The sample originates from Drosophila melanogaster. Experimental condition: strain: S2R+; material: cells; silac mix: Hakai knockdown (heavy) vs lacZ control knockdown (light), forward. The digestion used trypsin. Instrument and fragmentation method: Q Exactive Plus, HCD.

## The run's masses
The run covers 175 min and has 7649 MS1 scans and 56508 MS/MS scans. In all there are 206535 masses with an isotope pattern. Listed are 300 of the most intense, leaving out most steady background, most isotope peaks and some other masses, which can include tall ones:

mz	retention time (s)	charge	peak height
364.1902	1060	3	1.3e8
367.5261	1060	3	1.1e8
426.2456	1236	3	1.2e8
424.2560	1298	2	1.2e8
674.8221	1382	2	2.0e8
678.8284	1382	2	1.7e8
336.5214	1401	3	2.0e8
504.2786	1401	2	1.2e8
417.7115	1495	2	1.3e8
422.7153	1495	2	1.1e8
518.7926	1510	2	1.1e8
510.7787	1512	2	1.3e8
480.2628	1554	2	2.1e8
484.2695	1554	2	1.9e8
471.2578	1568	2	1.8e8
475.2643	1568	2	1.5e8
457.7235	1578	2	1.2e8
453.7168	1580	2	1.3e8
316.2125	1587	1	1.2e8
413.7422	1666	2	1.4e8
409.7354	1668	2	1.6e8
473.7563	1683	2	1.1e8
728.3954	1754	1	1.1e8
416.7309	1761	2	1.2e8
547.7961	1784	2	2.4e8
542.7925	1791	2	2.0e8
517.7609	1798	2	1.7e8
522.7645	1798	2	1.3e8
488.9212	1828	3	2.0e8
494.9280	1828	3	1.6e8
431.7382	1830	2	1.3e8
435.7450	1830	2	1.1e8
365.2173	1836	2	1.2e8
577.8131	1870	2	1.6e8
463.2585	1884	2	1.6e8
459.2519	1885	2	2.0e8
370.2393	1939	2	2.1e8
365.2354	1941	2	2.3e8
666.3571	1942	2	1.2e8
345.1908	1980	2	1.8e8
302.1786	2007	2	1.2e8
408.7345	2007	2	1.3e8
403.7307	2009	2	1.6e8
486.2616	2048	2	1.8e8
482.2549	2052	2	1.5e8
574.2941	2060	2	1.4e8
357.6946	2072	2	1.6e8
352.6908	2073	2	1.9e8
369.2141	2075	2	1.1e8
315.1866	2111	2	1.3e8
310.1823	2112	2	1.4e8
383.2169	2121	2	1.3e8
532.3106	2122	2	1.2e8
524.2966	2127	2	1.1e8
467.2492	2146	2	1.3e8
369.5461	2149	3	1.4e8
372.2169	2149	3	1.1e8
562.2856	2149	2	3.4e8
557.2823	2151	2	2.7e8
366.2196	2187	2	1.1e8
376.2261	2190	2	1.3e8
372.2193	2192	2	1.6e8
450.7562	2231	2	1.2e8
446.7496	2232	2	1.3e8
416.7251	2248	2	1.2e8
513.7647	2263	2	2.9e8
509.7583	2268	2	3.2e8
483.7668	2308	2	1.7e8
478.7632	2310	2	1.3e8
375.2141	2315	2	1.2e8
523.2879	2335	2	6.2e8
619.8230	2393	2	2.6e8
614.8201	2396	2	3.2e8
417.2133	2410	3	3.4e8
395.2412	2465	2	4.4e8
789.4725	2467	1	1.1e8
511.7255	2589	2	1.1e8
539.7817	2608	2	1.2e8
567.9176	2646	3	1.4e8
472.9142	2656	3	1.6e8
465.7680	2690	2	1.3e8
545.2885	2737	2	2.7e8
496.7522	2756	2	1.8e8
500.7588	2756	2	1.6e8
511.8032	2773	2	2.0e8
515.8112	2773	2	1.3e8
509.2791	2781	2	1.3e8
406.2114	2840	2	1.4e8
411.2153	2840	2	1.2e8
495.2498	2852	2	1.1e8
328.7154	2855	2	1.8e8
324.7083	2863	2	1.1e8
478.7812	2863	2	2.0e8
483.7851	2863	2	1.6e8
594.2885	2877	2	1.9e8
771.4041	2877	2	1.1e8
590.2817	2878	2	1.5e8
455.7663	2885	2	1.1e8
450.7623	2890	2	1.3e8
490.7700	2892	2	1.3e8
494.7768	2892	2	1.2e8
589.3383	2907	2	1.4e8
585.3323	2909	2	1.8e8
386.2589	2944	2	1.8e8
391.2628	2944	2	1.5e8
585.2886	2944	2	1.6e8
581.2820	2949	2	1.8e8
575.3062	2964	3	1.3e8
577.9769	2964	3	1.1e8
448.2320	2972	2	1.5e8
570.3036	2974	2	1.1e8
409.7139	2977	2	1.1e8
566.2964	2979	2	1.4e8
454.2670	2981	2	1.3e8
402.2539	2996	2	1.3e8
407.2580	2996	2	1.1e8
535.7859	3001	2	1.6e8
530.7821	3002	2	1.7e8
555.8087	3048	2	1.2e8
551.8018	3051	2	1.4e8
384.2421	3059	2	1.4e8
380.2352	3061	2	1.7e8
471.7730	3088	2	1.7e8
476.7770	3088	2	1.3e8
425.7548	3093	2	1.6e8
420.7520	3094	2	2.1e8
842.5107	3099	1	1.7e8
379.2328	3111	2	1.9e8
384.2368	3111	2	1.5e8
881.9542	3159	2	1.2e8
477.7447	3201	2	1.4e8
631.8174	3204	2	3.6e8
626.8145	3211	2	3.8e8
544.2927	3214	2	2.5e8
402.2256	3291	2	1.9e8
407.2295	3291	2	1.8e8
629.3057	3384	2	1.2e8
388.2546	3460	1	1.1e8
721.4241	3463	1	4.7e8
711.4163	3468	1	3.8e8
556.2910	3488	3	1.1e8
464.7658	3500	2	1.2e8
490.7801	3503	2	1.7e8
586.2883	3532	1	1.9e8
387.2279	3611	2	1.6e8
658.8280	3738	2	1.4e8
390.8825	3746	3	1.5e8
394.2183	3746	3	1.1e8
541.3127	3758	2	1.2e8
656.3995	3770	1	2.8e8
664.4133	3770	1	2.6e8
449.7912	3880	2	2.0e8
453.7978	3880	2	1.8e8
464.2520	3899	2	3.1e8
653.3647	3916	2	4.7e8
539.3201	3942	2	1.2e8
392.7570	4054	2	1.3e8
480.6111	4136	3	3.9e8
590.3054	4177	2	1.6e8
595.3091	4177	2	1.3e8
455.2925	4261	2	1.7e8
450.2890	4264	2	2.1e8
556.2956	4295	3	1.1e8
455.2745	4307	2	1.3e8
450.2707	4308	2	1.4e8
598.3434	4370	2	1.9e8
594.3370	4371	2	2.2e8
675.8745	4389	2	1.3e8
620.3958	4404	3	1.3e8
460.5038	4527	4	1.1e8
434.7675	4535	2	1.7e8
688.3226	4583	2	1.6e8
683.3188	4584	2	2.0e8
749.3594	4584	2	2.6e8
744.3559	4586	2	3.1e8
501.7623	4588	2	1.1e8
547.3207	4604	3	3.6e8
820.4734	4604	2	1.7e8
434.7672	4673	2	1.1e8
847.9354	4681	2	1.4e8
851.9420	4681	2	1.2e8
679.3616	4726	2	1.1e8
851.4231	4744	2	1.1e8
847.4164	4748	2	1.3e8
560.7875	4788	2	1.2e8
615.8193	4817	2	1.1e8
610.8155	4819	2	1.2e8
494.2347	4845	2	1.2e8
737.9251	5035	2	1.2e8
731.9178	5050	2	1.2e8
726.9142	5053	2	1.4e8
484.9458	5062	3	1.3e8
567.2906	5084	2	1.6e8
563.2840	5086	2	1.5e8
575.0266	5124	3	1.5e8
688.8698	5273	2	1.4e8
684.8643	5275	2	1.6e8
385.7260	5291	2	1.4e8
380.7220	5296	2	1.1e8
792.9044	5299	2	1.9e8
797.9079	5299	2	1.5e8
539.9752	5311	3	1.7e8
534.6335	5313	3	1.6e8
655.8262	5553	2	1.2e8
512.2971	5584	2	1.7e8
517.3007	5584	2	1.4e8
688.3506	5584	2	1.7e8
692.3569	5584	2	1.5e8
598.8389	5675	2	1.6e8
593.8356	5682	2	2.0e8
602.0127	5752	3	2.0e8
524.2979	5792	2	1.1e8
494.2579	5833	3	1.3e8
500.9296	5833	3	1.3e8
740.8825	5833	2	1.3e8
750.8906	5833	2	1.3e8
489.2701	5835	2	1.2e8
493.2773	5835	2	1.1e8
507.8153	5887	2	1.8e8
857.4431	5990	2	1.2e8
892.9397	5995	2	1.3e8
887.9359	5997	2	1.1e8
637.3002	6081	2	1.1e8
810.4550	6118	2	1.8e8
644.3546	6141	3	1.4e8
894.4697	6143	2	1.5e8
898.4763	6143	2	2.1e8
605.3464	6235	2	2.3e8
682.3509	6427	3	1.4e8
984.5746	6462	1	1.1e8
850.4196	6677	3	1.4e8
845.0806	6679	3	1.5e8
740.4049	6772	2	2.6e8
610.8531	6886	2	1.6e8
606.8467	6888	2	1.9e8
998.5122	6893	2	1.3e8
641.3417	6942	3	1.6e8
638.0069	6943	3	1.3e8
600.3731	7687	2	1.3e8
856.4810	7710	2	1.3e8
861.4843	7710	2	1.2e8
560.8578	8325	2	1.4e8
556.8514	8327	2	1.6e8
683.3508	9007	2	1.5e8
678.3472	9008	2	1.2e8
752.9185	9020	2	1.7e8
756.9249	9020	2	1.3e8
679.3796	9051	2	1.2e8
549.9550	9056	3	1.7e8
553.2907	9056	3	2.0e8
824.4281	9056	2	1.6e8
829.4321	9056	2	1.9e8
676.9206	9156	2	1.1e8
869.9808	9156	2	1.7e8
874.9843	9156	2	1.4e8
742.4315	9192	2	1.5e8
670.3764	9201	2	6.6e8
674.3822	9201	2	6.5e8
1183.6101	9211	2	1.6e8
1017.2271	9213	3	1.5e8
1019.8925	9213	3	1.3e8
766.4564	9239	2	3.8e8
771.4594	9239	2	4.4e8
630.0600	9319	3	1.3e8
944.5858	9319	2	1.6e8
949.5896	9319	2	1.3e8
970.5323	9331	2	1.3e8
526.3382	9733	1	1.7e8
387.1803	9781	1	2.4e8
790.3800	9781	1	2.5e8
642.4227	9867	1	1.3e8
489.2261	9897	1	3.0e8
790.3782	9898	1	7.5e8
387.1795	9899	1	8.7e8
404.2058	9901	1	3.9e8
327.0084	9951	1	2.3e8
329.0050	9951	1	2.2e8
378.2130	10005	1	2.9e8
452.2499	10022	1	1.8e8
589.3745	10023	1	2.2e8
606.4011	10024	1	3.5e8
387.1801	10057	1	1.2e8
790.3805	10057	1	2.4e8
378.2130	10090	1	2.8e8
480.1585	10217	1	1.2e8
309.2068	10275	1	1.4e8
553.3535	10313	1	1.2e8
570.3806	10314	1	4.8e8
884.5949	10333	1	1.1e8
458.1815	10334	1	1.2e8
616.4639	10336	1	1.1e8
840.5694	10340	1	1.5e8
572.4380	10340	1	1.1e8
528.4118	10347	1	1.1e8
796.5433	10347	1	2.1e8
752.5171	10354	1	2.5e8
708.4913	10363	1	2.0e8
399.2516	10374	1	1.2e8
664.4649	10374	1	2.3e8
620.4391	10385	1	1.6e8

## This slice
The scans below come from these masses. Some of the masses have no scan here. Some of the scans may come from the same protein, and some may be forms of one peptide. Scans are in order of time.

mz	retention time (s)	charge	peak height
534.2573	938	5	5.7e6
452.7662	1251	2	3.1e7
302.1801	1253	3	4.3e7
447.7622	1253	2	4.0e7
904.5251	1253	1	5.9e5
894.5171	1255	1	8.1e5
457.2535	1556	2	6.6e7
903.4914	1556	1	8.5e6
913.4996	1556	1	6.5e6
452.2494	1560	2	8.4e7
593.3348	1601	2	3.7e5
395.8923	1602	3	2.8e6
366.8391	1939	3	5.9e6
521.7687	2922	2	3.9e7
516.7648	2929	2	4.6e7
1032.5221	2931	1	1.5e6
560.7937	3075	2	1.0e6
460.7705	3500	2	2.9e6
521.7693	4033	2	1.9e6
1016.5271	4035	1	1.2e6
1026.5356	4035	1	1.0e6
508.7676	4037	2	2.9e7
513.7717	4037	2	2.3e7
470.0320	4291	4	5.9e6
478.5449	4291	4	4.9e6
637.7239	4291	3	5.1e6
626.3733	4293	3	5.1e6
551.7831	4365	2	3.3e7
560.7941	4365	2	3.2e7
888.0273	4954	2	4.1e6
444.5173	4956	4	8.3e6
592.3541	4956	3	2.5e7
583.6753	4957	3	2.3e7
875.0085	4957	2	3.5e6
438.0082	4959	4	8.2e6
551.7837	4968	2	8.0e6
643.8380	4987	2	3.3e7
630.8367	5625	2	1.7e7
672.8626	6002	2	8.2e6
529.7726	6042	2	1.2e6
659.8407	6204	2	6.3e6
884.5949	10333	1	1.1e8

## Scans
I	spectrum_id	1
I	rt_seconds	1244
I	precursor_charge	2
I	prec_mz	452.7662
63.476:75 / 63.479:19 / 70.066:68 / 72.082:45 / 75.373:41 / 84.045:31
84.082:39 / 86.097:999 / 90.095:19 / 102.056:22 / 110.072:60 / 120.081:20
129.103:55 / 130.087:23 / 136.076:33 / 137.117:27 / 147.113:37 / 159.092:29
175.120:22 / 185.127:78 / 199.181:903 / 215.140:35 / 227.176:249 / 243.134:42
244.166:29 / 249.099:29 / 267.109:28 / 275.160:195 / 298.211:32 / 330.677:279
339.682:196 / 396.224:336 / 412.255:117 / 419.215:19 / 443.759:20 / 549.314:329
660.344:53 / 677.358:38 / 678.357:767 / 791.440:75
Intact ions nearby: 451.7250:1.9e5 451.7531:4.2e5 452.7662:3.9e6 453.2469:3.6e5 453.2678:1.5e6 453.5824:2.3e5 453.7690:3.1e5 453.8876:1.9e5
Peptide call: LIEHNIR(+10) (prob. 0.99)
Fragment ions: 84.045: imm E-H2O; 86.097: imm L/I; 102.056: imm E; 110.072: imm H; 185.127: y1; 199.181: a2; 215.140: int(IE-CO); 227.176: b2; 243.134: int(IE); 249.099: int(EH-H2O); 267.109: int(EH); 275.160: y4^2; 298.211: y2; 330.677: y5-H2O^2; 339.682: y5^2; 396.224: y6^2; 412.255: y3; 443.759: parent-H2O^2; 549.314: y4; 660.344: y5-H2O; 678.357: y5; 791.440: y6

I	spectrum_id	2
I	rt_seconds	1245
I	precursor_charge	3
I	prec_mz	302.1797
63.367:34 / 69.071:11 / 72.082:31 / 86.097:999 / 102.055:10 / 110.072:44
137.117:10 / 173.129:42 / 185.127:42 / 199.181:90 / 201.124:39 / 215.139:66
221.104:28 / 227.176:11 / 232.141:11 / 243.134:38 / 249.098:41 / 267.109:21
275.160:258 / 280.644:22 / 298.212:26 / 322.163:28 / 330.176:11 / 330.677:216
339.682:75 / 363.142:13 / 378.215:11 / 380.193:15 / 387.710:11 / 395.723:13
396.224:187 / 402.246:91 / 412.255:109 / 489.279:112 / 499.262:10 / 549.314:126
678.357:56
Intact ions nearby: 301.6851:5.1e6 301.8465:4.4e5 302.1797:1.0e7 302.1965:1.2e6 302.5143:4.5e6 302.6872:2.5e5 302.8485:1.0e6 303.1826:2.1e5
The same neutral mass as scan 1, in a different charge state and at about the same time. The peaks in common include scan 1's y1, y2, y3, y4, y4^2, y5, y5^2 and y6^2.
Peptide call: LIEHNIR(+10) (prob. 0.99)
Fragment ions: 86.097: imm L/I; 102.055: imm E; 110.072: imm H; 185.127: y1; 199.181: a2; 215.139: int(IE-CO); 227.176: b2; 243.134: int(IE); 249.098: int(EH-H2O); 267.109: int(EH); 275.160: y4^2; 298.212: y2; 330.677: y5-H2O^2; 339.682: y5^2; 380.193: int(IEH); 387.710: y6-NH3^2; 396.224: y6^2; 412.255: y3; 549.314: y4; 678.357: y5

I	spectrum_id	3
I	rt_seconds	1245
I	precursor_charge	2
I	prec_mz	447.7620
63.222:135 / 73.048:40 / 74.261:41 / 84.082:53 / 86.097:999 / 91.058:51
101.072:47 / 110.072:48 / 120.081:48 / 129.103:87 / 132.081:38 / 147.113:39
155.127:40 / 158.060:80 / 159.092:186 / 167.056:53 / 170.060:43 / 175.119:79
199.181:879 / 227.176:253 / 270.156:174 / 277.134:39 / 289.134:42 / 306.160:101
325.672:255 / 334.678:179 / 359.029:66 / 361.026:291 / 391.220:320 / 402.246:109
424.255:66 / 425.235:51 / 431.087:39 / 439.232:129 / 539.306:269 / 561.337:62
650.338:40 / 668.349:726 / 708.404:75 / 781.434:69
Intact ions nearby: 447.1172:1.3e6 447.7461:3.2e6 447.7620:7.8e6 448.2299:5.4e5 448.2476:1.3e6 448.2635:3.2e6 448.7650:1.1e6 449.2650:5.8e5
Against scan 2, this peptide measures about 10.01 Da lighter. Recurring here: that scan's b2. Shifted by that mass, divided by the ion's charge: that scan's y1 to 175.119, y3 to 402.246, y4 to 539.306, y4^2 to 270.156, y5 to 668.349.
Peptide call: LIEHNIR (prob. 0.99)
Fragment ions: 86.097: imm L/I; 110.072: imm H; 175.119: y1; 199.181: a2; 227.176: b2; 270.156: y4^2; 325.672: y5-H2O^2; 334.678: y5^2; 391.220: y6^2; 402.246: y3; 539.306: y4; 650.338: y5-H2O; 668.349: y5; 781.434: y6

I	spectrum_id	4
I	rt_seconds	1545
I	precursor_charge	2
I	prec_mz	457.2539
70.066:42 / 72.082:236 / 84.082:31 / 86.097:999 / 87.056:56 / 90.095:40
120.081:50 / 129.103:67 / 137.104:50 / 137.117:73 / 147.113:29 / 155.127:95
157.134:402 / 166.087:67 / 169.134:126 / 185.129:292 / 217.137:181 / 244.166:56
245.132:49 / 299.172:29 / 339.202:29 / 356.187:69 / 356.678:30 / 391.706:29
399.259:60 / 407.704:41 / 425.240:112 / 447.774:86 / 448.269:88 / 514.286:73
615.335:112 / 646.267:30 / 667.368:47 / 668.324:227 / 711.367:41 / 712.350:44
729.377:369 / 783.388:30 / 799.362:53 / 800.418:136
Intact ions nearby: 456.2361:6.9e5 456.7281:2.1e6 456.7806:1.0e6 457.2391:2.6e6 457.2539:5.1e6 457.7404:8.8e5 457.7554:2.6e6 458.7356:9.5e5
Peptide call: LANTDTIR(+10) (prob. 0.99)
Fragment ions: 86.097: imm L/I; 87.056: imm N; 157.134: a2; 185.129: b2; 299.172: b3; 356.187: y6-H2O^2; 356.678: y6-NH3^2; 391.706: y7-H2O^2; 399.259: y3; 514.286: y4; 615.335: y5; 711.367: b7-H2O; 712.350: b7-NH3; 729.377: b7; 783.388: y7-NH3; 800.418: y7

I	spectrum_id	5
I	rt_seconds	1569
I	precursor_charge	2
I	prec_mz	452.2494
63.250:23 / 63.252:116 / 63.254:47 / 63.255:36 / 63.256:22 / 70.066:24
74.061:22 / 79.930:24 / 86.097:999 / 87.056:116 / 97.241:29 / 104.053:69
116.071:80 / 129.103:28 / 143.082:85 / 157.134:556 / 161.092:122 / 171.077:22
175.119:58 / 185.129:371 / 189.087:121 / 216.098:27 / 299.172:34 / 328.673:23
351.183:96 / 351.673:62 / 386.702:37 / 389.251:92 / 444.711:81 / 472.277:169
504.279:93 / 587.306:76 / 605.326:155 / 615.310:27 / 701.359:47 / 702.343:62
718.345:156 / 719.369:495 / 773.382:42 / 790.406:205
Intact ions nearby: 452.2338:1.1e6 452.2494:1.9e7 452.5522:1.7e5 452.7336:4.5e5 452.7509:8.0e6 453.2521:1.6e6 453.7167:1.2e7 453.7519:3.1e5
Against scan 4, this peptide measures about 10.01 Da lighter. Recurring here: scan 4's b2 and b3. Shifted by that mass: that scan's y3 to 389.251, y4 to 504.279, y5 to 605.326, y7 to 790.406.
Peptide call: LANTDTIR (prob. 0.99)
Fragment ions: 74.061: imm T; 86.097: imm L/I; 87.056: imm N; 157.134: a2; 175.119: y1; 185.129: b2; 216.098: int(NT); 299.172: b3; 351.183: y6-H2O^2; 351.673: y6-NH3^2; 386.702: y7-H2O^2; 389.251: y3; 504.279: y4; 605.326: y5; 701.359: y6-H2O; 702.343: y6-NH3; 719.369: y6; 773.382: y7-NH3; 790.406: y7

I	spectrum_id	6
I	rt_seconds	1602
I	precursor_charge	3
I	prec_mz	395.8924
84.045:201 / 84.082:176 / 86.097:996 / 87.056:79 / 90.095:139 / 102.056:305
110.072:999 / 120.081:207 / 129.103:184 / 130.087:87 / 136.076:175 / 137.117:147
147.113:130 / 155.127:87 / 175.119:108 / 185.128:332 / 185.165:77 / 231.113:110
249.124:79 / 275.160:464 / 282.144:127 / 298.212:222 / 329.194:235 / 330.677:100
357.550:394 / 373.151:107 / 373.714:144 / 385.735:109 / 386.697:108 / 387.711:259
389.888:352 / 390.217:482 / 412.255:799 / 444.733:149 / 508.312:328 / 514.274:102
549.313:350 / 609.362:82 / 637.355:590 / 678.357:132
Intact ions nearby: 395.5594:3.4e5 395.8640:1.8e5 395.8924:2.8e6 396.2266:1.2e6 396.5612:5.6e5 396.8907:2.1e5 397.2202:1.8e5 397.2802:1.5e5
Compared with scan 1, the neutral mass is about 281.14 Da heavier. Recurring here: that scan's y1, y2, y3, y4, y4^2 and y5. Moved by the same mass: that scan's b2 to 508.312 (b4 here).
Peptide call: DR(+10)LIEHNIR(+10) (prob. 0.99)
Fragment ions: 84.045: imm E-H2O; 86.097: imm L/I; 87.056: imm N; 102.056: imm E; 110.072: imm H; 185.128: y1; 275.160: y4^2; 282.144: b2; 298.212: y2; 330.677: y5-H2O^2; 357.550: y8^3; 387.711: b6^2; 389.888: parent-H2O^3; 390.217: parent-NH3^3; 412.255: y3; 444.733: b7^2; 508.312: b4; 549.313: y4; 609.362: a5; 637.355: b5; 678.357: y5

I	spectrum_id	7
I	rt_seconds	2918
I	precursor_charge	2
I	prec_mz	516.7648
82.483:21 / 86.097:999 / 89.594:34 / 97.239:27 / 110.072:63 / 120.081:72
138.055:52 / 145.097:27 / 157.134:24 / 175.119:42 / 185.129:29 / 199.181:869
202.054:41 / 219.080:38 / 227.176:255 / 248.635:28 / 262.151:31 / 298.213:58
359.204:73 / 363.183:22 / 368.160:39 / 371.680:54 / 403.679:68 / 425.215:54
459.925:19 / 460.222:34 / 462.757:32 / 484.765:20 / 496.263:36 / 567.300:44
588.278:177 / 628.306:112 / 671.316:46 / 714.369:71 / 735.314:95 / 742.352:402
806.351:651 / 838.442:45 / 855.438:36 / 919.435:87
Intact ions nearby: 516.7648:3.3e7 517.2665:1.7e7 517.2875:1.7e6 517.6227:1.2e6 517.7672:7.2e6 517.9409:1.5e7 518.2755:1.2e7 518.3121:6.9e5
Peptide call: IIAM(ox)YYSR (prob. 0.99)
Fragment ions: 86.097: imm L/I; 157.134: int(IA-CO); 175.119: y1; 185.129: int(IA); 199.181: a2; 219.080: int(AM(ox)); 227.176: b2; 262.151: y2; 298.213: b3; 368.160: y5^2; 371.680: y6-CH4SO^2; 403.679: y6^2; 425.215: y3; 460.222: y7^2; 484.765: parent-CH4SO^2; 588.278: y4; 671.316: y5-CH4SO; 735.314: y5; 742.352: y6-CH4SO; 806.351: y6; 855.438: y7-CH4SO; 919.435: y7

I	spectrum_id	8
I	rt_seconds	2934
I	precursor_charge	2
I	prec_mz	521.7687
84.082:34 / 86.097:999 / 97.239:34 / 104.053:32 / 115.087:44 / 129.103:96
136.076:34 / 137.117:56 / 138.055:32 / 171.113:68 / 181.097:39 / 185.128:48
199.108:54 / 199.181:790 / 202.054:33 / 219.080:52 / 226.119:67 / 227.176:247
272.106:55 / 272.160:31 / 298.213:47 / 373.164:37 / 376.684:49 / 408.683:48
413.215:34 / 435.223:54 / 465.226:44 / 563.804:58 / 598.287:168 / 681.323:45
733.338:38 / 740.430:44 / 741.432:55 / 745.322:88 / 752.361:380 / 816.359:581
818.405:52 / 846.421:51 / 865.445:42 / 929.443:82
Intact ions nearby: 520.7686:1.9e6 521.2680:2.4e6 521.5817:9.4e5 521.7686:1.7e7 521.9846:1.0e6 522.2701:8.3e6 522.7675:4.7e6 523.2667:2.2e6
Against scan 7, this peptide measures about 10.01 Da heavier. Recurring here: that scan's b2 and b3. Shifted by that mass: scan 7's y1 to 185.128, y2 to 272.160, y3 to 435.223, y4 to 598.287, y5 to 745.322.
Peptide call: IIAM(ox)YYSR(+10) (prob. 0.99)
Fragment ions: 86.097: imm L/I; 104.053: imm M; 136.076: imm Y; 185.128: y1; 199.181: a2; 219.080: int(AM(ox)); 227.176: b2; 272.160: y2; 298.213: b3; 373.164: y5^2; 376.684: y6-CH4SO^2; 408.683: y6^2; 435.223: y3; 465.226: y7^2; 598.287: y4; 681.323: y5-CH4SO; 745.322: y5; 752.361: y6-CH4SO; 816.359: y6; 865.445: y7-CH4SO; 929.443: y7

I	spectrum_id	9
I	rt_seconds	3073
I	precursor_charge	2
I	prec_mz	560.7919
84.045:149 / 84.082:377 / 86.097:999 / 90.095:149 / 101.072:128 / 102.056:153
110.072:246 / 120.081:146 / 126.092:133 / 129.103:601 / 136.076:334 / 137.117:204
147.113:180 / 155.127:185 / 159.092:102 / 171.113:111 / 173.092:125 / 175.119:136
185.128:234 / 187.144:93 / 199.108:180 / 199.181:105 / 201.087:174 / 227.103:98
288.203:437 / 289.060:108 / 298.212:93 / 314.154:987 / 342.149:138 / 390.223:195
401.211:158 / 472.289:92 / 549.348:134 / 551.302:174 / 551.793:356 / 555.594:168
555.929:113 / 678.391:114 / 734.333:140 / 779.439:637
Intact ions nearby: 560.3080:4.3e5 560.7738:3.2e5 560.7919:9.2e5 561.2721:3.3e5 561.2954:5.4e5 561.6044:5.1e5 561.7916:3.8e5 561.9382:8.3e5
Peptide call: C(nem)ITELK(+8)DR(+10) (prob. 0.95)
Fragment ions: 84.045: imm E-H2O; 86.097: imm L/I; 102.056: imm E; 185.128: y1; 314.154: a2; 342.149: b2; 390.223: y6^2; 549.348: y4; 551.793: parent-H2O^2; 678.391: y5; 779.439: y6

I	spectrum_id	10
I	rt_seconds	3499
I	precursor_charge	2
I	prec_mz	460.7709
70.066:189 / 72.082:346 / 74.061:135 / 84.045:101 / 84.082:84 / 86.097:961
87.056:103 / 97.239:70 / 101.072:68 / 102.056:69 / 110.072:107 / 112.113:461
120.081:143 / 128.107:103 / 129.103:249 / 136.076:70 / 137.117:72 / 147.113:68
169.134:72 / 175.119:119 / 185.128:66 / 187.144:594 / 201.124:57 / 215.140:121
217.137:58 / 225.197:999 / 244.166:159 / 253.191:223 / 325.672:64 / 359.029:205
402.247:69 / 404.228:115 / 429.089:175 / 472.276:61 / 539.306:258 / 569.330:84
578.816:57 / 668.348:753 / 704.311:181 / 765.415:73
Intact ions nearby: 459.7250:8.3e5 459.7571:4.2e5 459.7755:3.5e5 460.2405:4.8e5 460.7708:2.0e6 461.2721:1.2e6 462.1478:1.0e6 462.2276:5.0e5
Against scan 3, this peptide measures about 26.02 Da heavier. Recurring here: scan 3's y1, y3, y4 and y5. Shifted by that mass: scan 3's b2 to 253.191.
Peptide call: (+26)-LIEHNIR (prob. 0.50)
Fragment ions: 84.045: imm E-H2O; 86.097: imm L/I; 87.056: imm N; 102.056: imm E; 110.072: imm H; 112.113: a1; 175.119: y1; 225.197: a2; 253.191: b2; 325.672: y5-H2O^2; 402.247: y3; 539.306: y4; 668.348: y5

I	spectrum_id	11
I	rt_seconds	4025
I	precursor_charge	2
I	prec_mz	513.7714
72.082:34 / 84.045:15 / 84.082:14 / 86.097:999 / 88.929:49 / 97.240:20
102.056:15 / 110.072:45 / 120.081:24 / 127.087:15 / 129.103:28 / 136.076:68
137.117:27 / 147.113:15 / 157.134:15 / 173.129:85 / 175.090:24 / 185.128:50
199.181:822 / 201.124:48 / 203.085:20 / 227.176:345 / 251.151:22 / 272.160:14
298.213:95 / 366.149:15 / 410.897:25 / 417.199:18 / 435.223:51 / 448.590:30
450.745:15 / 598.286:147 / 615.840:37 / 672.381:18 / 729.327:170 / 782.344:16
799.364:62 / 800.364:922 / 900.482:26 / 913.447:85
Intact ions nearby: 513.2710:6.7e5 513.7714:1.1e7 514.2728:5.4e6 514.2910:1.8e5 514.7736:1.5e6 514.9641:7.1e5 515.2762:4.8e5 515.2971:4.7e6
Compared with scan 8, the neutral mass is about 15.99 Da lighter. The peaks in common include scan 8's b2, b3, y1, y2, y3 and y4. Shifted by that mass: scan 8's y5 to 729.327, y6 to 800.364, y7 to 913.447.
Peptide call: IIAMYYSR(+10) (prob. 0.99)
Fragment ions: 86.097: imm L/I; 136.076: imm Y; 175.090: int(AM-CO); 185.128: y1; 199.181: a2; 203.085: int(AM); 227.176: b2; 272.160: y2; 298.213: b3; 366.149: int(AMY); 435.223: y3; 598.286: y4; 729.327: y5; 800.364: y6; 913.447: y7

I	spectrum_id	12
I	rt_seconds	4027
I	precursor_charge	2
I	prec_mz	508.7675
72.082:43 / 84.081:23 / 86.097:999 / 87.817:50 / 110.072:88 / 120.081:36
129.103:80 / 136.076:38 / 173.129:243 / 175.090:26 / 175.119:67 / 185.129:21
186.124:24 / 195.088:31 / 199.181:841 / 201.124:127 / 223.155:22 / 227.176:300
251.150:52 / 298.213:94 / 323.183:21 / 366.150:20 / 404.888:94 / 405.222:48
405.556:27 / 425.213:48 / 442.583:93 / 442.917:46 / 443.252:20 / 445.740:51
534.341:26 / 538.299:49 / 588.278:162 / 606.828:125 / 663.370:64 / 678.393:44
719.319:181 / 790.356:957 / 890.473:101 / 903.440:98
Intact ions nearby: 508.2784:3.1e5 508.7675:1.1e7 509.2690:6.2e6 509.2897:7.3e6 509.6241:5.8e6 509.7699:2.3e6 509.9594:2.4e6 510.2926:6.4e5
Against scan 11, this peptide measures about 10.01 Da lighter. The peaks in common include scan 11's b2 and b3. Moved by the same mass: scan 11's y1 to 175.119, y3 to 425.213, y4 to 588.278, y5 to 719.319, y6 to 790.356.
Peptide call: IIAMYYSR (prob. 0.99)
Fragment ions: 86.097: imm L/I; 136.076: imm Y; 175.119: y1; 185.129: int(IA); 199.181: a2; 227.176: b2; 298.213: b3; 366.150: int(AMY); 425.213: y3; 588.278: y4; 719.319: y5; 790.356: y6; 903.440: y7

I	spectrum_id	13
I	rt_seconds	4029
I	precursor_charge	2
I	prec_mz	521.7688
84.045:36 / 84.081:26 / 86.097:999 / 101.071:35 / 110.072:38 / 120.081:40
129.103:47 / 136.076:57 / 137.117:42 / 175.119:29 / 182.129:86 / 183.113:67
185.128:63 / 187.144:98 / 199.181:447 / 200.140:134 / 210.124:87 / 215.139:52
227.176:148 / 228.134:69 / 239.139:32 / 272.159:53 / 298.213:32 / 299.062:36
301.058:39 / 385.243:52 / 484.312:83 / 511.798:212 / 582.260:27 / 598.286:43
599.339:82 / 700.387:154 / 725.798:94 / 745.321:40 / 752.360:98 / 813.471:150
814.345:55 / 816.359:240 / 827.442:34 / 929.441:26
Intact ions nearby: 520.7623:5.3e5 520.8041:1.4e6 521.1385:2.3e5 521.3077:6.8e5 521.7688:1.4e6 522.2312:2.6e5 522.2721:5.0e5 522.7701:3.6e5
Same precursor as scan 8, but 18 min later. The peaks in common include scan 8's b2, b3, y1, y2, y4, y5, y6 and y7.
Peptide call: IIAM(ox)YYSR(+10) (prob. 0.99)
Fragment ions: 86.097: imm L/I; 136.076: imm Y; 185.128: y1; 199.181: a2; 227.176: b2; 272.159: y2; 298.213: b3; 598.286: y4; 745.321: y5; 752.360: y6-CH4SO; 816.359: y6; 929.441: y7

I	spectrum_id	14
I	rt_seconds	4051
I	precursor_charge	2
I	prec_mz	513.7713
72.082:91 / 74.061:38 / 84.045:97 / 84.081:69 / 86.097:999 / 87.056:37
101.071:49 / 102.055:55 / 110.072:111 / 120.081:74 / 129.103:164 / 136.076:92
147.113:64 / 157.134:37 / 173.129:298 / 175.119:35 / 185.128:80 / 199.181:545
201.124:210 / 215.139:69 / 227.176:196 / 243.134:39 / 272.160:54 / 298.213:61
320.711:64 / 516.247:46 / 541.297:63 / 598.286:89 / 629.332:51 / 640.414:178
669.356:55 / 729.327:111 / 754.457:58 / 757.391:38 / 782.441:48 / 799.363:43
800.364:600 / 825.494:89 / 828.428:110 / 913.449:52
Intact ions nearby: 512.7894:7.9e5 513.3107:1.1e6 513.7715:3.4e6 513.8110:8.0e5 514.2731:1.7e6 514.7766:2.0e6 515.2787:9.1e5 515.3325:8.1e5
Same precursor as scan 11 and at about the same time. Recurring here: scan 11's b2, b3, y1, y2, y4, y5, y6 and y7.
Peptide call: IIAMYYSR(+10) (prob. 0.99)
Fragment ions: 86.097: imm L/I; 136.076: imm Y; 185.128: y1; 199.181: a2; 227.176: b2; 272.160: y2; 298.213: b3; 598.286: y4; 729.327: y5; 800.364: y6; 913.449: y7

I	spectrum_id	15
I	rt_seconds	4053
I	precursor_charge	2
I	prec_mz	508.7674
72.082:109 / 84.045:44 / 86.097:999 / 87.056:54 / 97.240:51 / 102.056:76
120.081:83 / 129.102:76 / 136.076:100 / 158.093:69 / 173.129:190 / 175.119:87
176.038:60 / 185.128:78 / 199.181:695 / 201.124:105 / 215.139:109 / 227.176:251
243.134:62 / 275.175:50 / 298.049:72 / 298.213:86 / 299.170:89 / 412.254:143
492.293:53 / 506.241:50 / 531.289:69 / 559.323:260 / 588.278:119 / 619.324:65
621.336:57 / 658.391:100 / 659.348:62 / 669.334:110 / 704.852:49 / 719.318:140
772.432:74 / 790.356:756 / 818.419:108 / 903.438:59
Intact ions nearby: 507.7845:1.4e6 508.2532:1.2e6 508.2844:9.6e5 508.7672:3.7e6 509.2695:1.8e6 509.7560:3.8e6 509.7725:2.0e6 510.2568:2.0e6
Same precursor as scan 12 and at about the same time. Shared peaks include that scan's b2, b3, y1, y4, y5, y6 and y7.
Peptide call: IIAMYYSR (prob. 0.99)
Fragment ions: 86.097: imm L/I; 136.076: imm Y; 158.093: y1-NH3; 175.119: y1; 185.128: int(IA); 199.181: a2; 227.176: b2; 298.213: b3; 588.278: y4; 719.318: y5; 790.356: y6; 903.438: y7

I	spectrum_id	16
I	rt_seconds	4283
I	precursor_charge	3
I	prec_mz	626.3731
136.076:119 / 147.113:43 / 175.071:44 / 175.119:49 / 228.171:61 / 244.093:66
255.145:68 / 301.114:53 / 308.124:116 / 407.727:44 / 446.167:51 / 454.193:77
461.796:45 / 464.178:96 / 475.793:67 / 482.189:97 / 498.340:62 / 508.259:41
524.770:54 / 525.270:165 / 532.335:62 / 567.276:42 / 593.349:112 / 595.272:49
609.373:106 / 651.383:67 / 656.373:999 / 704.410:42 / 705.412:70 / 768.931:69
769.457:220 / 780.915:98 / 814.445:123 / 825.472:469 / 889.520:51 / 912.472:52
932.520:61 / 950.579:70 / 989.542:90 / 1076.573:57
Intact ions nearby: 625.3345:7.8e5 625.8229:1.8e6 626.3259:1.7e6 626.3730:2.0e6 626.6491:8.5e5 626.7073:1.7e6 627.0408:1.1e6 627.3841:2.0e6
Peptide call: VKIDRPAGIIYFTQKK (prob. 0.90)
Fragment ions: 136.076: imm Y; 147.113: y1; 228.171: b2; 407.727: y6^2; 475.793: b9^2; 525.270: int(IYFT); 532.335: b10^2; 593.349: y15^3; 651.383: y5; 768.931: y13^2; 814.445: y6; 825.472: y14^2; 889.520: y15^2; 950.579: b9

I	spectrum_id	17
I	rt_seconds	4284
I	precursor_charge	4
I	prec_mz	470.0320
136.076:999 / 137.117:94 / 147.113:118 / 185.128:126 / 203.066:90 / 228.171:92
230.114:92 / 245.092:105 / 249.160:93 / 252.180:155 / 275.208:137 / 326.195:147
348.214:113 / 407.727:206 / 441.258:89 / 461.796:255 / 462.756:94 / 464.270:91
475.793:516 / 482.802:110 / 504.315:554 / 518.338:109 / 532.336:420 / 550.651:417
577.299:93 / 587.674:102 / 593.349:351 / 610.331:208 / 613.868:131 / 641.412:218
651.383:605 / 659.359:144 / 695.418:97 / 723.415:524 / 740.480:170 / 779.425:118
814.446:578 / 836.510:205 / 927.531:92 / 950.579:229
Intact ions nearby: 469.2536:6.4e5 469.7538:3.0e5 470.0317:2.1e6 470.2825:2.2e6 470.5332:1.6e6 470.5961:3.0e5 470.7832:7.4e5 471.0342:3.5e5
Same neutral mass as scan 16, at another charge and at about the same time. Recurring here: that scan's b9, b9^2, b10^2, y1, y5, y6, y6^2 and y15^3.
Peptide call: VKIDRPAGIIYFTQKK (prob. 0.99)
Fragment ions: 136.076: imm Y; 147.113: y1; 228.171: b2; 230.114: int(TQ); 275.208: y2; 326.195: y5^2; 407.727: y6^2; 464.270: y7^2; 475.793: b9^2; 504.315: y4; 532.336: b10^2; 550.651: y14^3; 593.349: y15^3; 613.868: b11^2; 651.383: y5; 814.446: y6; 927.531: y7; 950.579: b9

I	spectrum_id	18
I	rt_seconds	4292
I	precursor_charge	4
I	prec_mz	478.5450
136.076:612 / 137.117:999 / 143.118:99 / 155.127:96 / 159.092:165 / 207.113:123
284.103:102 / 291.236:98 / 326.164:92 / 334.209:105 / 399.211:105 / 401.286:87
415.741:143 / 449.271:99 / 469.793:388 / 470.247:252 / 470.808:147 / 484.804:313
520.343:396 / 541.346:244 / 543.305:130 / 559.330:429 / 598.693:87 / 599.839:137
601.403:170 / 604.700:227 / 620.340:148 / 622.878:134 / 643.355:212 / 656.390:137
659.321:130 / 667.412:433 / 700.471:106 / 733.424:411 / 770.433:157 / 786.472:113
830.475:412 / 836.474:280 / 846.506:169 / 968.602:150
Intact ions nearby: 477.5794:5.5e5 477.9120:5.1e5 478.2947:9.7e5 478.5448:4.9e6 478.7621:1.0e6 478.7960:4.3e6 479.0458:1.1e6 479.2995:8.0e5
Peptide call: VK(+8)IDR(+10)PAGIIYFTQK(+8)K(+8) (prob. 0.99)
Fragment ions: 136.076: imm Y; 137.117: y1-H2O; 155.127: y1; 291.236: y2; 334.209: y5^2; 401.286: y3-H2O; 415.741: y6^2; 484.804: b9^2; 520.343: y4; 541.346: b10^2; 559.330: y14^3; 604.700: y15^3; 622.878: b11^2; 667.412: y5; 830.475: y6; 968.602: b9

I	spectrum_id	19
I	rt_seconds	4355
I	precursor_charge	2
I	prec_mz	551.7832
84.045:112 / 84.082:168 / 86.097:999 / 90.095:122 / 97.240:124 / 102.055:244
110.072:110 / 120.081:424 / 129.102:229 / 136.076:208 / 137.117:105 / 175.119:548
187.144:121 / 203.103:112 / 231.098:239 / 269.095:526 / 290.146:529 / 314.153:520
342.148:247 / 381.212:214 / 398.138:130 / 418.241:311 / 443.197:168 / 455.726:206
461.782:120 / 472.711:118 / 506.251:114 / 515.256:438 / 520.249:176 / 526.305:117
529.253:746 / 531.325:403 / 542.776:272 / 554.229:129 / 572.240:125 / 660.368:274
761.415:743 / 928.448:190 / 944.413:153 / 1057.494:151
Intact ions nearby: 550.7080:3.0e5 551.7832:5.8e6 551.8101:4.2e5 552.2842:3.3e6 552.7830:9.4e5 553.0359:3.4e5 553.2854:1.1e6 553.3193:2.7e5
Relative to scan 9, this peptide measures about 18.02 Da lighter. The peaks in common include scan 9's b2. Moved by the same mass, divided by the ion's charge: scan 9's y4 to 531.325, y5 to 660.368, y6 to 761.415, y6^2 to 381.212.
Peptide call: C(nem)ITELKDR (prob. 0.99)
Fragment ions: 84.045: imm E-H2O; 84.082: imm K-NH3; 86.097: imm L/I; 102.055: imm E; 175.119: y1; 203.103: int(TE-CO); 231.098: int(TE); 290.146: y2; 314.153: a2; 342.148: b2; 381.212: y6^2; 418.241: y3; 443.197: b3; 455.726: b7-H2O^2; 531.325: y4; 542.776: parent-H2O^2; 554.229: b4-H2O; 572.240: b4; 660.368: y5; 761.415: y6; 928.448: b7

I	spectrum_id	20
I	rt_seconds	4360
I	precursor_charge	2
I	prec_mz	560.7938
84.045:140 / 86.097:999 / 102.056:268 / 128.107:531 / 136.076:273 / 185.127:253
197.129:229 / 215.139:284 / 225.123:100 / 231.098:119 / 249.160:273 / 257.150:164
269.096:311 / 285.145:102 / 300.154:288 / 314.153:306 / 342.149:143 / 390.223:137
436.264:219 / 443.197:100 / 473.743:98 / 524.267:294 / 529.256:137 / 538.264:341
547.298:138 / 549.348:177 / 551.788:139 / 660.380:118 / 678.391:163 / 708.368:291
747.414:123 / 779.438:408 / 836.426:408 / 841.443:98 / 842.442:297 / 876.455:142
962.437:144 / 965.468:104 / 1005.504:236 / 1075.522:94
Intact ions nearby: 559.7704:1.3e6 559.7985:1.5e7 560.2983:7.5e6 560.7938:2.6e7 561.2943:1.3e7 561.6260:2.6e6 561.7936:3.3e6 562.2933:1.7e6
Same precursor as scan 9, but 21 min later. The peaks in common include scan 9's b2, y1, y4, y5, y6 and y6^2.
Peptide call: C(nem)ITELK(+8)DR(+10) (prob. 0.99)
Fragment ions: 84.045: imm E-H2O; 86.097: imm L/I; 102.056: imm E; 185.127: y1; 300.154: y2; 314.153: a2; 342.149: b2; 390.223: y6^2; 436.264: y3; 443.197: b3; 549.348: y4; 551.788: parent-H2O^2; 660.380: y5-H2O; 678.391: y5; 779.438: y6

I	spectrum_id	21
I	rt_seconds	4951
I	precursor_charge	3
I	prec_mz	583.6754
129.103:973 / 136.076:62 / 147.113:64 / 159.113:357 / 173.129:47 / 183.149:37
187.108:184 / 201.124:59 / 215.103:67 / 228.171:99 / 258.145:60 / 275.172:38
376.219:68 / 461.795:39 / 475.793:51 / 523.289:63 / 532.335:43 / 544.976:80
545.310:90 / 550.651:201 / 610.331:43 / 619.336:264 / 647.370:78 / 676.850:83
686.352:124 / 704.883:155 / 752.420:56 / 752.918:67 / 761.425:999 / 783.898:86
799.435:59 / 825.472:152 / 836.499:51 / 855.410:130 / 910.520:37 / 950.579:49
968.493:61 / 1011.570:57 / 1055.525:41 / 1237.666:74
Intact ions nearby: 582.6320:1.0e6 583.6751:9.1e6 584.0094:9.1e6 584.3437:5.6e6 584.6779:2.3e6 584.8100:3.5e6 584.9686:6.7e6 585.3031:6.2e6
Relative to scan 16, the neutral mass is about 128.09 Da lighter. Shared peaks include that scan's b2, b9, b9^2, b10^2 and y1. Shifted by that mass, divided by the ion's charge: that scan's y5 to 523.289 (y4 here), y6 to 686.352 (y5 here), y13^2 to 704.883 (y12^2 here), y14^2 to 761.425 (y13^2 here), y15^2 to 825.472 (y14^2 here).
Peptide call: VKIDRPAGIIYFTQK (prob. 0.99)
Fragment ions: 129.103: y1-H2O; 136.076: imm Y; 147.113: y1; 228.171: b2; 258.145: y2-NH3; 275.172: y2; 376.219: y3; 475.793: b9^2; 523.289: y4; 532.335: b10^2; 550.651: y14^3; 647.370: y11^2; 686.352: y5; 704.883: y12^2; 752.420: y13-H2O^2; 752.918: y13-NH3^2; 761.425: y13^2; 799.435: y6; 825.472: y14^2; 950.579: b9

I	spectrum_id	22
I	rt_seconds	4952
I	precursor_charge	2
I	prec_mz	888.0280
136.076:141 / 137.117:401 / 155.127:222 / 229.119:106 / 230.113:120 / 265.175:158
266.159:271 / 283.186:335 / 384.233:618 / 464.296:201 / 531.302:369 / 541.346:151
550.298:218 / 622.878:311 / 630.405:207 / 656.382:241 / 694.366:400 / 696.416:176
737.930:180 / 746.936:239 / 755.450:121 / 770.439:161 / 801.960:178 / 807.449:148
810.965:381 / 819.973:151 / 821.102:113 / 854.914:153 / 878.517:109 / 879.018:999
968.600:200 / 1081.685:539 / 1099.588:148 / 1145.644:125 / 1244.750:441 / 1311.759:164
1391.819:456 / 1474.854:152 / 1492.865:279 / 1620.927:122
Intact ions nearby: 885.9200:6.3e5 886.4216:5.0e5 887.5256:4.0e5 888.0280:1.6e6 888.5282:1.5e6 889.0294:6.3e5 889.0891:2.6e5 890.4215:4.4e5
Relative to scan 18, the neutral mass is about 136.11 Da lighter. Shared peaks include scan 18's b9, b10^2, b11^2 and y1. Moved by the same mass: scan 18's y4 to 384.233 (y3 here), y5 to 531.302 (y4 here), y6 to 694.366 (y5 here).
Peptide call: VK(+8)IDR(+10)PAGIIYFTQK(+8) (prob. 0.95); or K(+8)VIDR(+10)PAGIIYFTQK(+8) (prob. 0.05)
Fragment ions, assuming the first: 136.076: imm Y; 137.117: y1-H2O; 155.127: y1; 229.119: int(ID); 230.113: int(TQ); 265.175: y2-H2O; 266.159: y2-NH3; 283.186: y2; 384.233: y3; 464.296: b4; 531.302: y4; 541.346: b10^2; 622.878: b11^2; 630.405: b5; 656.382: y11^2; 694.366: y5; 696.416: b12^2; 737.930: b13-H2O^2; 746.936: b13^2; 770.439: y13^2; 801.960: b14-H2O^2; 807.449: y6; 810.965: b14^2; 879.018: parent-H2O^2; 968.600: b9; 1081.685: b10; 1145.644: y10; 1244.750: b11; 1311.759: y11; 1391.819: b12; 1474.854: b13-H2O; 1492.865: b13; 1620.927: b14

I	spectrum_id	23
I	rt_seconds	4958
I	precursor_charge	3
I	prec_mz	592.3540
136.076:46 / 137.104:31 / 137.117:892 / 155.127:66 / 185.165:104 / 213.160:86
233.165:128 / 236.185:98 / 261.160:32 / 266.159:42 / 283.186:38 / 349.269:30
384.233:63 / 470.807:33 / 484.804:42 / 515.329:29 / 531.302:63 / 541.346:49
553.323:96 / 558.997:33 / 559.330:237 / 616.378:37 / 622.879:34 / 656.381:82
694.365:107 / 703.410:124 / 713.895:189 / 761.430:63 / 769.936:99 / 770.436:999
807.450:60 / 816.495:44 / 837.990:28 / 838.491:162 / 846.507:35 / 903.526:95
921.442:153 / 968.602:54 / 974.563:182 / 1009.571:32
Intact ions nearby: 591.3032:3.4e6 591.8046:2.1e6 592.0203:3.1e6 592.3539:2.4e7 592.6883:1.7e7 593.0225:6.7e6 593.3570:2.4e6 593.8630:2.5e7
The same neutral mass as scan 22, in a different charge state and at about the same time. The peaks in common include scan 22's y1, y2, y3, y4, y5, y6, y11^2 and y13^2.
Peptide call: VK(+8)IDR(+10)PAGIIYFTQK(+8) (prob. 0.99)
Fragment ions: 136.076: imm Y; 137.117: y1-H2O; 155.127: y1; 236.185: b2; 283.186: y2; 349.269: b3; 384.233: y3; 484.804: b9^2; 531.302: y4; 541.346: b10^2; 559.330: y14^3; 622.879: b11^2; 656.381: y11^2; 694.365: y5; 713.895: y12^2; 761.430: y13-H2O^2; 770.436: y13^2; 807.450: y6; 838.491: y14^2; 968.602: b9

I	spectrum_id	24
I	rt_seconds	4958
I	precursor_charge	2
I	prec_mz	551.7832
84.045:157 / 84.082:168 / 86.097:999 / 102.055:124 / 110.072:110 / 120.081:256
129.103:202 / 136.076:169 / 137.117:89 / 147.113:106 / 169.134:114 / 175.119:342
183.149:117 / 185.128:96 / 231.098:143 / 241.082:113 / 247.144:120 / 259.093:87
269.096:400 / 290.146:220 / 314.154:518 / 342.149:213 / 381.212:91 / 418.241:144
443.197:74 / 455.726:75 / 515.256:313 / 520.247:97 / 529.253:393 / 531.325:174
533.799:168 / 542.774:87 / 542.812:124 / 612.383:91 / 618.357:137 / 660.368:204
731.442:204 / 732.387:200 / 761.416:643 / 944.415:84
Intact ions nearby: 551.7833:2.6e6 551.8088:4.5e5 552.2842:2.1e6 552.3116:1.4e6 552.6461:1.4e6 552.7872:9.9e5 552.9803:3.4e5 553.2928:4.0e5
Same precursor as scan 19, but 10 min later. Recurring here: that scan's b3, y1, y2, y3, y4, y5, y6 and y6^2.
Peptide call: C(nem)ITELKDR (prob. 0.99)
Fragment ions: 84.045: imm E-H2O; 84.082: imm K-NH3; 86.097: imm L/I; 102.055: imm E; 175.119: y1; 231.098: int(TE); 290.146: y2; 314.154: a2; 342.149: b2; 381.212: y6^2; 418.241: y3; 443.197: b3; 531.325: y4; 542.774: parent-H2O^2; 660.368: y5; 761.416: y6

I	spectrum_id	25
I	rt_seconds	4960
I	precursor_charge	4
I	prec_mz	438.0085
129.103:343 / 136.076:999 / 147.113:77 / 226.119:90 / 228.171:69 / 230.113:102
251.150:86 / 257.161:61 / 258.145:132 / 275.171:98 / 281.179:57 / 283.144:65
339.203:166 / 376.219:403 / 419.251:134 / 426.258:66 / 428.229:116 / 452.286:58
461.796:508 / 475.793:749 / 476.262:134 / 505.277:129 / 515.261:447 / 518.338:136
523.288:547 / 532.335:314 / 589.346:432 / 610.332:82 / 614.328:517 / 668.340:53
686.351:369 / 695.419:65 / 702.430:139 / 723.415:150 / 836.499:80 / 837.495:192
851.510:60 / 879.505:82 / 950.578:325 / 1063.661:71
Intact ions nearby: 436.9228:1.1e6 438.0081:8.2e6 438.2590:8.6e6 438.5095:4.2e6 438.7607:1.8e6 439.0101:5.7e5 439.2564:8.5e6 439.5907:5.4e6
Same neutral mass as scan 21, in a different charge state and at about the same time. Recurring here: scan 21's b9, b9^2, b10^2, y1, y2, y3, y4 and y5.
Peptide call: VKIDRPAGIIYFTQK (prob. 0.99)
Fragment ions: 129.103: y1-H2O; 136.076: imm Y; 147.113: y1; 226.119: int(PAG); 228.171: b2; 230.113: int(TQ); 257.161: y2-H2O; 258.145: y2-NH3; 275.171: y2; 339.203: int(PAGI); 376.219: y3; 419.251: b8^2; 452.286: int(PAGII); 475.793: b9^2; 505.277: y4-H2O; 523.288: y4; 532.335: b10^2; 668.340: y5-H2O; 686.351: y5; 837.495: b8; 950.578: b9; 1063.661: b10

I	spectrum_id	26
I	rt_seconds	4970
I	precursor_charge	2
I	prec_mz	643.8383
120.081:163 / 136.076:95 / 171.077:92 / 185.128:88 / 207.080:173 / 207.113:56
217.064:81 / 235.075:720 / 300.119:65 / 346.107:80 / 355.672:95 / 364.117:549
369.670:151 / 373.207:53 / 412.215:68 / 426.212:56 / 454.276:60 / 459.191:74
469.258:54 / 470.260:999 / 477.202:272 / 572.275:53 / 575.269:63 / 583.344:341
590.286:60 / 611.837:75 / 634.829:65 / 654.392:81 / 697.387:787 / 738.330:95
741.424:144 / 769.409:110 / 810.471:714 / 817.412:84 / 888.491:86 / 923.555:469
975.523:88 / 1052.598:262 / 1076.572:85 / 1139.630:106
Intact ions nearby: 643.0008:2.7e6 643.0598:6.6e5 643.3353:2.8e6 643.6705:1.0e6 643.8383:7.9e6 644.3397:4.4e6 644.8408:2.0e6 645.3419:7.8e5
Peptide call: M(ox)SELLNLPTSR(+10) (prob. 0.99)
Fragment ions: 171.077: b2-CH4SO; 185.128: y1; 207.080: a2; 217.064: b2-H2O; 235.075: b2; 300.119: b3-CH4SO; 346.107: b3-H2O; 364.117: b3; 373.207: y3; 459.191: b4-H2O; 470.260: y4; 477.202: b4; 572.275: b5-H2O; 583.344: y5; 590.286: b5; 611.837: parent-CH4SO^2; 634.829: parent-H2O^2; 697.387: y6; 810.471: y7; 817.412: b7; 923.555: y8; 1052.598: y9; 1139.630: y10

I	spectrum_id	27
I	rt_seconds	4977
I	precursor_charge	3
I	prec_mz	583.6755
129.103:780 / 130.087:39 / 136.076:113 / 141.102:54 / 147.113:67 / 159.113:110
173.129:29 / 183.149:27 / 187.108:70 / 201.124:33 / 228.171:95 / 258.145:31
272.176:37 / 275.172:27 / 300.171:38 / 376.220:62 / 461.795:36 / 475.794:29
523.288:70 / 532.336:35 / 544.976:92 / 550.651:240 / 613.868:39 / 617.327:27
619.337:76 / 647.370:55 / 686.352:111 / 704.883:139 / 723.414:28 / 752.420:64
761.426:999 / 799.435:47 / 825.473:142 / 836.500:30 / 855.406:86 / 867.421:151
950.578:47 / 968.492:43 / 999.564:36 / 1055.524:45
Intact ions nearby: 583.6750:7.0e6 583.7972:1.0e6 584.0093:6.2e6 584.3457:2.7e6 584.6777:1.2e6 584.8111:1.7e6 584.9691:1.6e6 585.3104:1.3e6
Same neutral mass as scan 25, in a different charge state and at about the same time. The peaks in common include scan 25's b9, b9^2, b10^2, y1, y2, y3, y4 and y5.
Peptide call: VKIDRPAGIIYFTQK (prob. 0.99)
Fragment ions: 129.103: y1-H2O; 130.087: y1-NH3; 136.076: imm Y; 147.113: y1; 228.171: b2; 258.145: y2-NH3; 275.172: y2; 376.220: y3; 475.794: b9^2; 523.288: y4; 532.336: b10^2; 550.651: y14^3; 613.868: b11^2; 647.370: y11^2; 686.352: y5; 704.883: y12^2; 752.420: y13-H2O^2; 761.426: y13^2; 799.435: y6; 825.473: y14^2; 950.578: b9

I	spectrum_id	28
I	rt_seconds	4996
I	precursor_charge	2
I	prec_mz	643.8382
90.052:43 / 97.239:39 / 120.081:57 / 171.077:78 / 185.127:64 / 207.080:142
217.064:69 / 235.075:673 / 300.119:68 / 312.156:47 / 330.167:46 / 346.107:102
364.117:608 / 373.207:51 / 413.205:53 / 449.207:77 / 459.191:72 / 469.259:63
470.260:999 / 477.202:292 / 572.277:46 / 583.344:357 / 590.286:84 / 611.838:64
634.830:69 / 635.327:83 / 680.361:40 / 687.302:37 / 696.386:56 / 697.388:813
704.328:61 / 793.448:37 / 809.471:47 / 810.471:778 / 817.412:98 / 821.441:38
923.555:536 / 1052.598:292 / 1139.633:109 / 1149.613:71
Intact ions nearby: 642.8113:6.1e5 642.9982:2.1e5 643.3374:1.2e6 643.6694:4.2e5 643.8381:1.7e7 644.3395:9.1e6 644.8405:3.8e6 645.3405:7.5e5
The same precursor as scan 26 and at about the same time. Shared peaks include that scan's y3, y4, y5, y6, y7, y8, y9 and y10.
Peptide call: M(ox)SELLNLPTSR(+10) (prob. 0.99)
Fragment ions: 171.077: b2-CH4SO; 185.127: y1; 207.080: a2; 217.064: b2-H2O; 235.075: b2; 300.119: b3-CH4SO; 312.156: int(SEL-H2O); 330.167: int(SEL); 346.107: b3-H2O; 364.117: b3; 373.207: y3; 413.205: b4-CH4SO; 449.207: a4; 459.191: b4-H2O; 470.260: y4; 477.202: b4; 572.277: b5-H2O; 583.344: y5; 590.286: b5; 611.838: parent-CH4SO^2; 634.830: parent-H2O^2; 635.327: parent-NH3^2; 680.361: y6-NH3; 687.302: b6-NH3; 697.388: y6; 704.328: b6; 793.448: y7-NH3; 810.471: y7; 817.412: b7; 923.555: y8; 1052.598: y9; 1139.633: y10

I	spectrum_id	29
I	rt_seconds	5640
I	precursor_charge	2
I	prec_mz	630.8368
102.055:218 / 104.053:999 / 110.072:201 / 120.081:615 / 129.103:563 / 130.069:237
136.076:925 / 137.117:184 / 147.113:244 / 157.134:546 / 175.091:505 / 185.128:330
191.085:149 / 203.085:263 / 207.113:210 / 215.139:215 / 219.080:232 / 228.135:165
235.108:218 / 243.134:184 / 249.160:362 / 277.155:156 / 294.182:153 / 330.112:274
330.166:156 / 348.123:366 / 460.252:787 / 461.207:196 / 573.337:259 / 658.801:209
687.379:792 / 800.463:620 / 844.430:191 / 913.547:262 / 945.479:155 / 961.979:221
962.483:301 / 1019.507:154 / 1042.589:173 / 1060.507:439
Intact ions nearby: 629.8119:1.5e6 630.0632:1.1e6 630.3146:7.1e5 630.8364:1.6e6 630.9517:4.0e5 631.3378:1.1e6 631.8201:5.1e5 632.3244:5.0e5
Peptide call: MSELLNLPTSR (prob. 0.99)
Fragment ions: 102.055: imm E; 104.053: imm M; 191.085: a2; 219.080: b2; 330.112: b3-H2O; 330.166: int(SEL); 348.123: b3; 460.252: y4; 461.207: b4; 573.337: y5; 687.379: y6; 800.463: y7; 913.547: y8; 1042.589: y9

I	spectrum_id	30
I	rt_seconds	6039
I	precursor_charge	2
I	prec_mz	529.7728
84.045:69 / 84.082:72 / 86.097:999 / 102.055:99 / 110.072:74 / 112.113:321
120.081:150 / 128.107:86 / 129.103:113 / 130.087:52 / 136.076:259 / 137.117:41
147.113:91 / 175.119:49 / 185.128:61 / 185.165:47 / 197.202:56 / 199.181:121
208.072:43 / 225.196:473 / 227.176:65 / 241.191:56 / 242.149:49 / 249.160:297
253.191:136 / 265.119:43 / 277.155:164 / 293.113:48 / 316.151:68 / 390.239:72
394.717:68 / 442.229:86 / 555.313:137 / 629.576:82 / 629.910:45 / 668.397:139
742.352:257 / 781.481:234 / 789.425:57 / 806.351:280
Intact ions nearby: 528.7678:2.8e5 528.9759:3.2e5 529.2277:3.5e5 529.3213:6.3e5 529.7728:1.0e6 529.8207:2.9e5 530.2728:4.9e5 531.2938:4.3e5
Peptide call: not identified

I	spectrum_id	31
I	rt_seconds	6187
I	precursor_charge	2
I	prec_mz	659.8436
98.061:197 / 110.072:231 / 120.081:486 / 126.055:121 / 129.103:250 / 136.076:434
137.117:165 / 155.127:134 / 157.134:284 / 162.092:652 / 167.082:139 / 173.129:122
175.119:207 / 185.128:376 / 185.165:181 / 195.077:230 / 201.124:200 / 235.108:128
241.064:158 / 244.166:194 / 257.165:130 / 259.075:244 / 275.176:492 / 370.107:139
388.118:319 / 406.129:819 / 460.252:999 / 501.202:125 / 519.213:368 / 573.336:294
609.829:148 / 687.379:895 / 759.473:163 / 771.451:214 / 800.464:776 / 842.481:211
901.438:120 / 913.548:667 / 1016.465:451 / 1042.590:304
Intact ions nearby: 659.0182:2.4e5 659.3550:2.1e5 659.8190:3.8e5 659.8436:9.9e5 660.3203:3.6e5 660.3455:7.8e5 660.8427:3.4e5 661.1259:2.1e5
Compared with scan 29, this peptide measures about 58.01 Da heavier. The peaks in common include that scan's y4, y5, y6, y7, y8 and y9. Shifted by that mass: scan 29's b3 to 406.129, b4 to 519.213.
Peptide call: (ac)-M(ox)SELLNLPTSR (prob. 0.85)
Fragment ions: 175.119: y1; 259.075: b2-H2O; 388.118: b3-H2O; 406.129: b3; 460.252: y4; 501.202: b4-H2O; 519.213: b4; 573.336: y5; 687.379: y6; 800.464: y7; 913.548: y8; 1042.590: y9

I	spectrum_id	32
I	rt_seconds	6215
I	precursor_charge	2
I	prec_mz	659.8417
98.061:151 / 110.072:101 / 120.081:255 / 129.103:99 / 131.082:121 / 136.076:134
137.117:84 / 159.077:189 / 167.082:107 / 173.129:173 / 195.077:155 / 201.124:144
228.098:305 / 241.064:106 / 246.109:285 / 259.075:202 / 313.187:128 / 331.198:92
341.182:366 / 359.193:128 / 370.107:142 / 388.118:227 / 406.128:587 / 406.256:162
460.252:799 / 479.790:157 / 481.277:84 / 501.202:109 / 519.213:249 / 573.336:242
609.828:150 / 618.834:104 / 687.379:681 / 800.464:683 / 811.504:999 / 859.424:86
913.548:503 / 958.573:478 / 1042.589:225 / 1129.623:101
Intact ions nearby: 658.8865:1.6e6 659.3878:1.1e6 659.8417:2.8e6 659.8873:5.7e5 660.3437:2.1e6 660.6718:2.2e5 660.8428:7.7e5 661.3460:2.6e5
The same precursor as scan 31 and at about the same time. The peaks in common include scan 31's b3, b4, y4, y5, y6, y7, y8 and y9.
Peptide call: (ac)-M(ox)SELLNLPTSR (prob. 0.90)
Fragment ions: 259.075: b2-H2O; 388.118: b3-H2O; 406.128: b3; 460.252: y4; 501.202: b4-H2O; 519.213: b4; 573.336: y5; 687.379: y6; 800.464: y7; 859.424: b7; 913.548: y8; 1042.589: y9; 1129.623: y10

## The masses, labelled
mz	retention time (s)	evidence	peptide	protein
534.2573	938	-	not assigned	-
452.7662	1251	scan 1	LIEHNIR(+10)	Rpn5
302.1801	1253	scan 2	LIEHNIR(+10)	Rpn5
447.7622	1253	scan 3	LIEHNIR	Rpn5
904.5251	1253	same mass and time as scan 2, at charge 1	LIEHNIR(+10)	Rpn5
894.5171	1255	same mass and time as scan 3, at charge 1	LIEHNIR	Rpn5
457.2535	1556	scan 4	LANTDTIR(+10)	Rpn5
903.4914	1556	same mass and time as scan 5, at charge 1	LANTDTIR	Rpn5
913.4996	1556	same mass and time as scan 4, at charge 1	LANTDTIR(+10)	Rpn5
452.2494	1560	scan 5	LANTDTIR	Rpn5
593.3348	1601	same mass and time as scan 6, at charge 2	DR(+10)LIEHNIR(+10)	Rpn5
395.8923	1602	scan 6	DR(+10)LIEHNIR(+10)	Rpn5
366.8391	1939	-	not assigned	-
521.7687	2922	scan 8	IIAM(ox)YYSR(+10)	Rpn5
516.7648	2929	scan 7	IIAM(ox)YYSR	Rpn5
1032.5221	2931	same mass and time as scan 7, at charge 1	IIAM(ox)YYSR	Rpn5
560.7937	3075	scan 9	C(nem)ITELK(+8)DR(+10)	Rpn5
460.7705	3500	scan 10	(+26)-LIEHNIR (uncertain)	Rpn5, if the peptide is right
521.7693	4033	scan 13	IIAM(ox)YYSR(+10)	Rpn5
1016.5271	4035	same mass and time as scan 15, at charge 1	IIAMYYSR	Rpn5
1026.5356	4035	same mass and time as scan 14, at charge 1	IIAMYYSR(+10)	Rpn5
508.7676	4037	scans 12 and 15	IIAMYYSR	Rpn5
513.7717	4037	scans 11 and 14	IIAMYYSR(+10)	Rpn5
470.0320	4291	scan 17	VKIDRPAGIIYFTQKK	Rpn5
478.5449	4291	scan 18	VK(+8)IDR(+10)PAGIIYFTQK(+8)K(+8)	Rpn5
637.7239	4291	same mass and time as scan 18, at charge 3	VK(+8)IDR(+10)PAGIIYFTQK(+8)K(+8)	Rpn5
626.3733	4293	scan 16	VKIDRPAGIIYFTQKK	Rpn5
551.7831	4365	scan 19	C(nem)ITELKDR	Rpn5
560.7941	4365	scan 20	C(nem)ITELK(+8)DR(+10)	Rpn5
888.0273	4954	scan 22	VK(+8)IDR(+10)PAGIIYFTQK(+8)	Rpn5
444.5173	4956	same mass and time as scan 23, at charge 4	VK(+8)IDR(+10)PAGIIYFTQK(+8)	Rpn5
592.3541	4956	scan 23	VK(+8)IDR(+10)PAGIIYFTQK(+8)	Rpn5
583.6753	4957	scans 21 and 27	VKIDRPAGIIYFTQK	Rpn5
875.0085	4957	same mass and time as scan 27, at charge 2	VKIDRPAGIIYFTQK	Rpn5
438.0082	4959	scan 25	VKIDRPAGIIYFTQK	Rpn5
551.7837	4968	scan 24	C(nem)ITELKDR	Rpn5
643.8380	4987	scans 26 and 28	M(ox)SELLNLPTSR(+10)	Rpn5
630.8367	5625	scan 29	MSELLNLPTSR	Rpn5
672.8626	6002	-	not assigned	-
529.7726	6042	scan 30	not assigned	-
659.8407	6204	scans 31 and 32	(ac)-M(ox)SELLNLPTSR	Rpn5
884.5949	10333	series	likely an ethoxylated polymer, in a series 44.026 Da apart in neutral mass	-

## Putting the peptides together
- Scans 1, 2, 3, 4, 5, 6, 7, 8, 9, 11, 12, 13, 14, 15, 16, 17, 18, 19, 20, 21, 22, 23, 24, 25, 26, 27, 28, 29, 31 and 32: 8 peptides of GH11341p (Rpn5, Q9V3Z4). These scans cover residues 391-413, 419-429 and 437-460 of its 502 residues. Scan 10 may belong here too.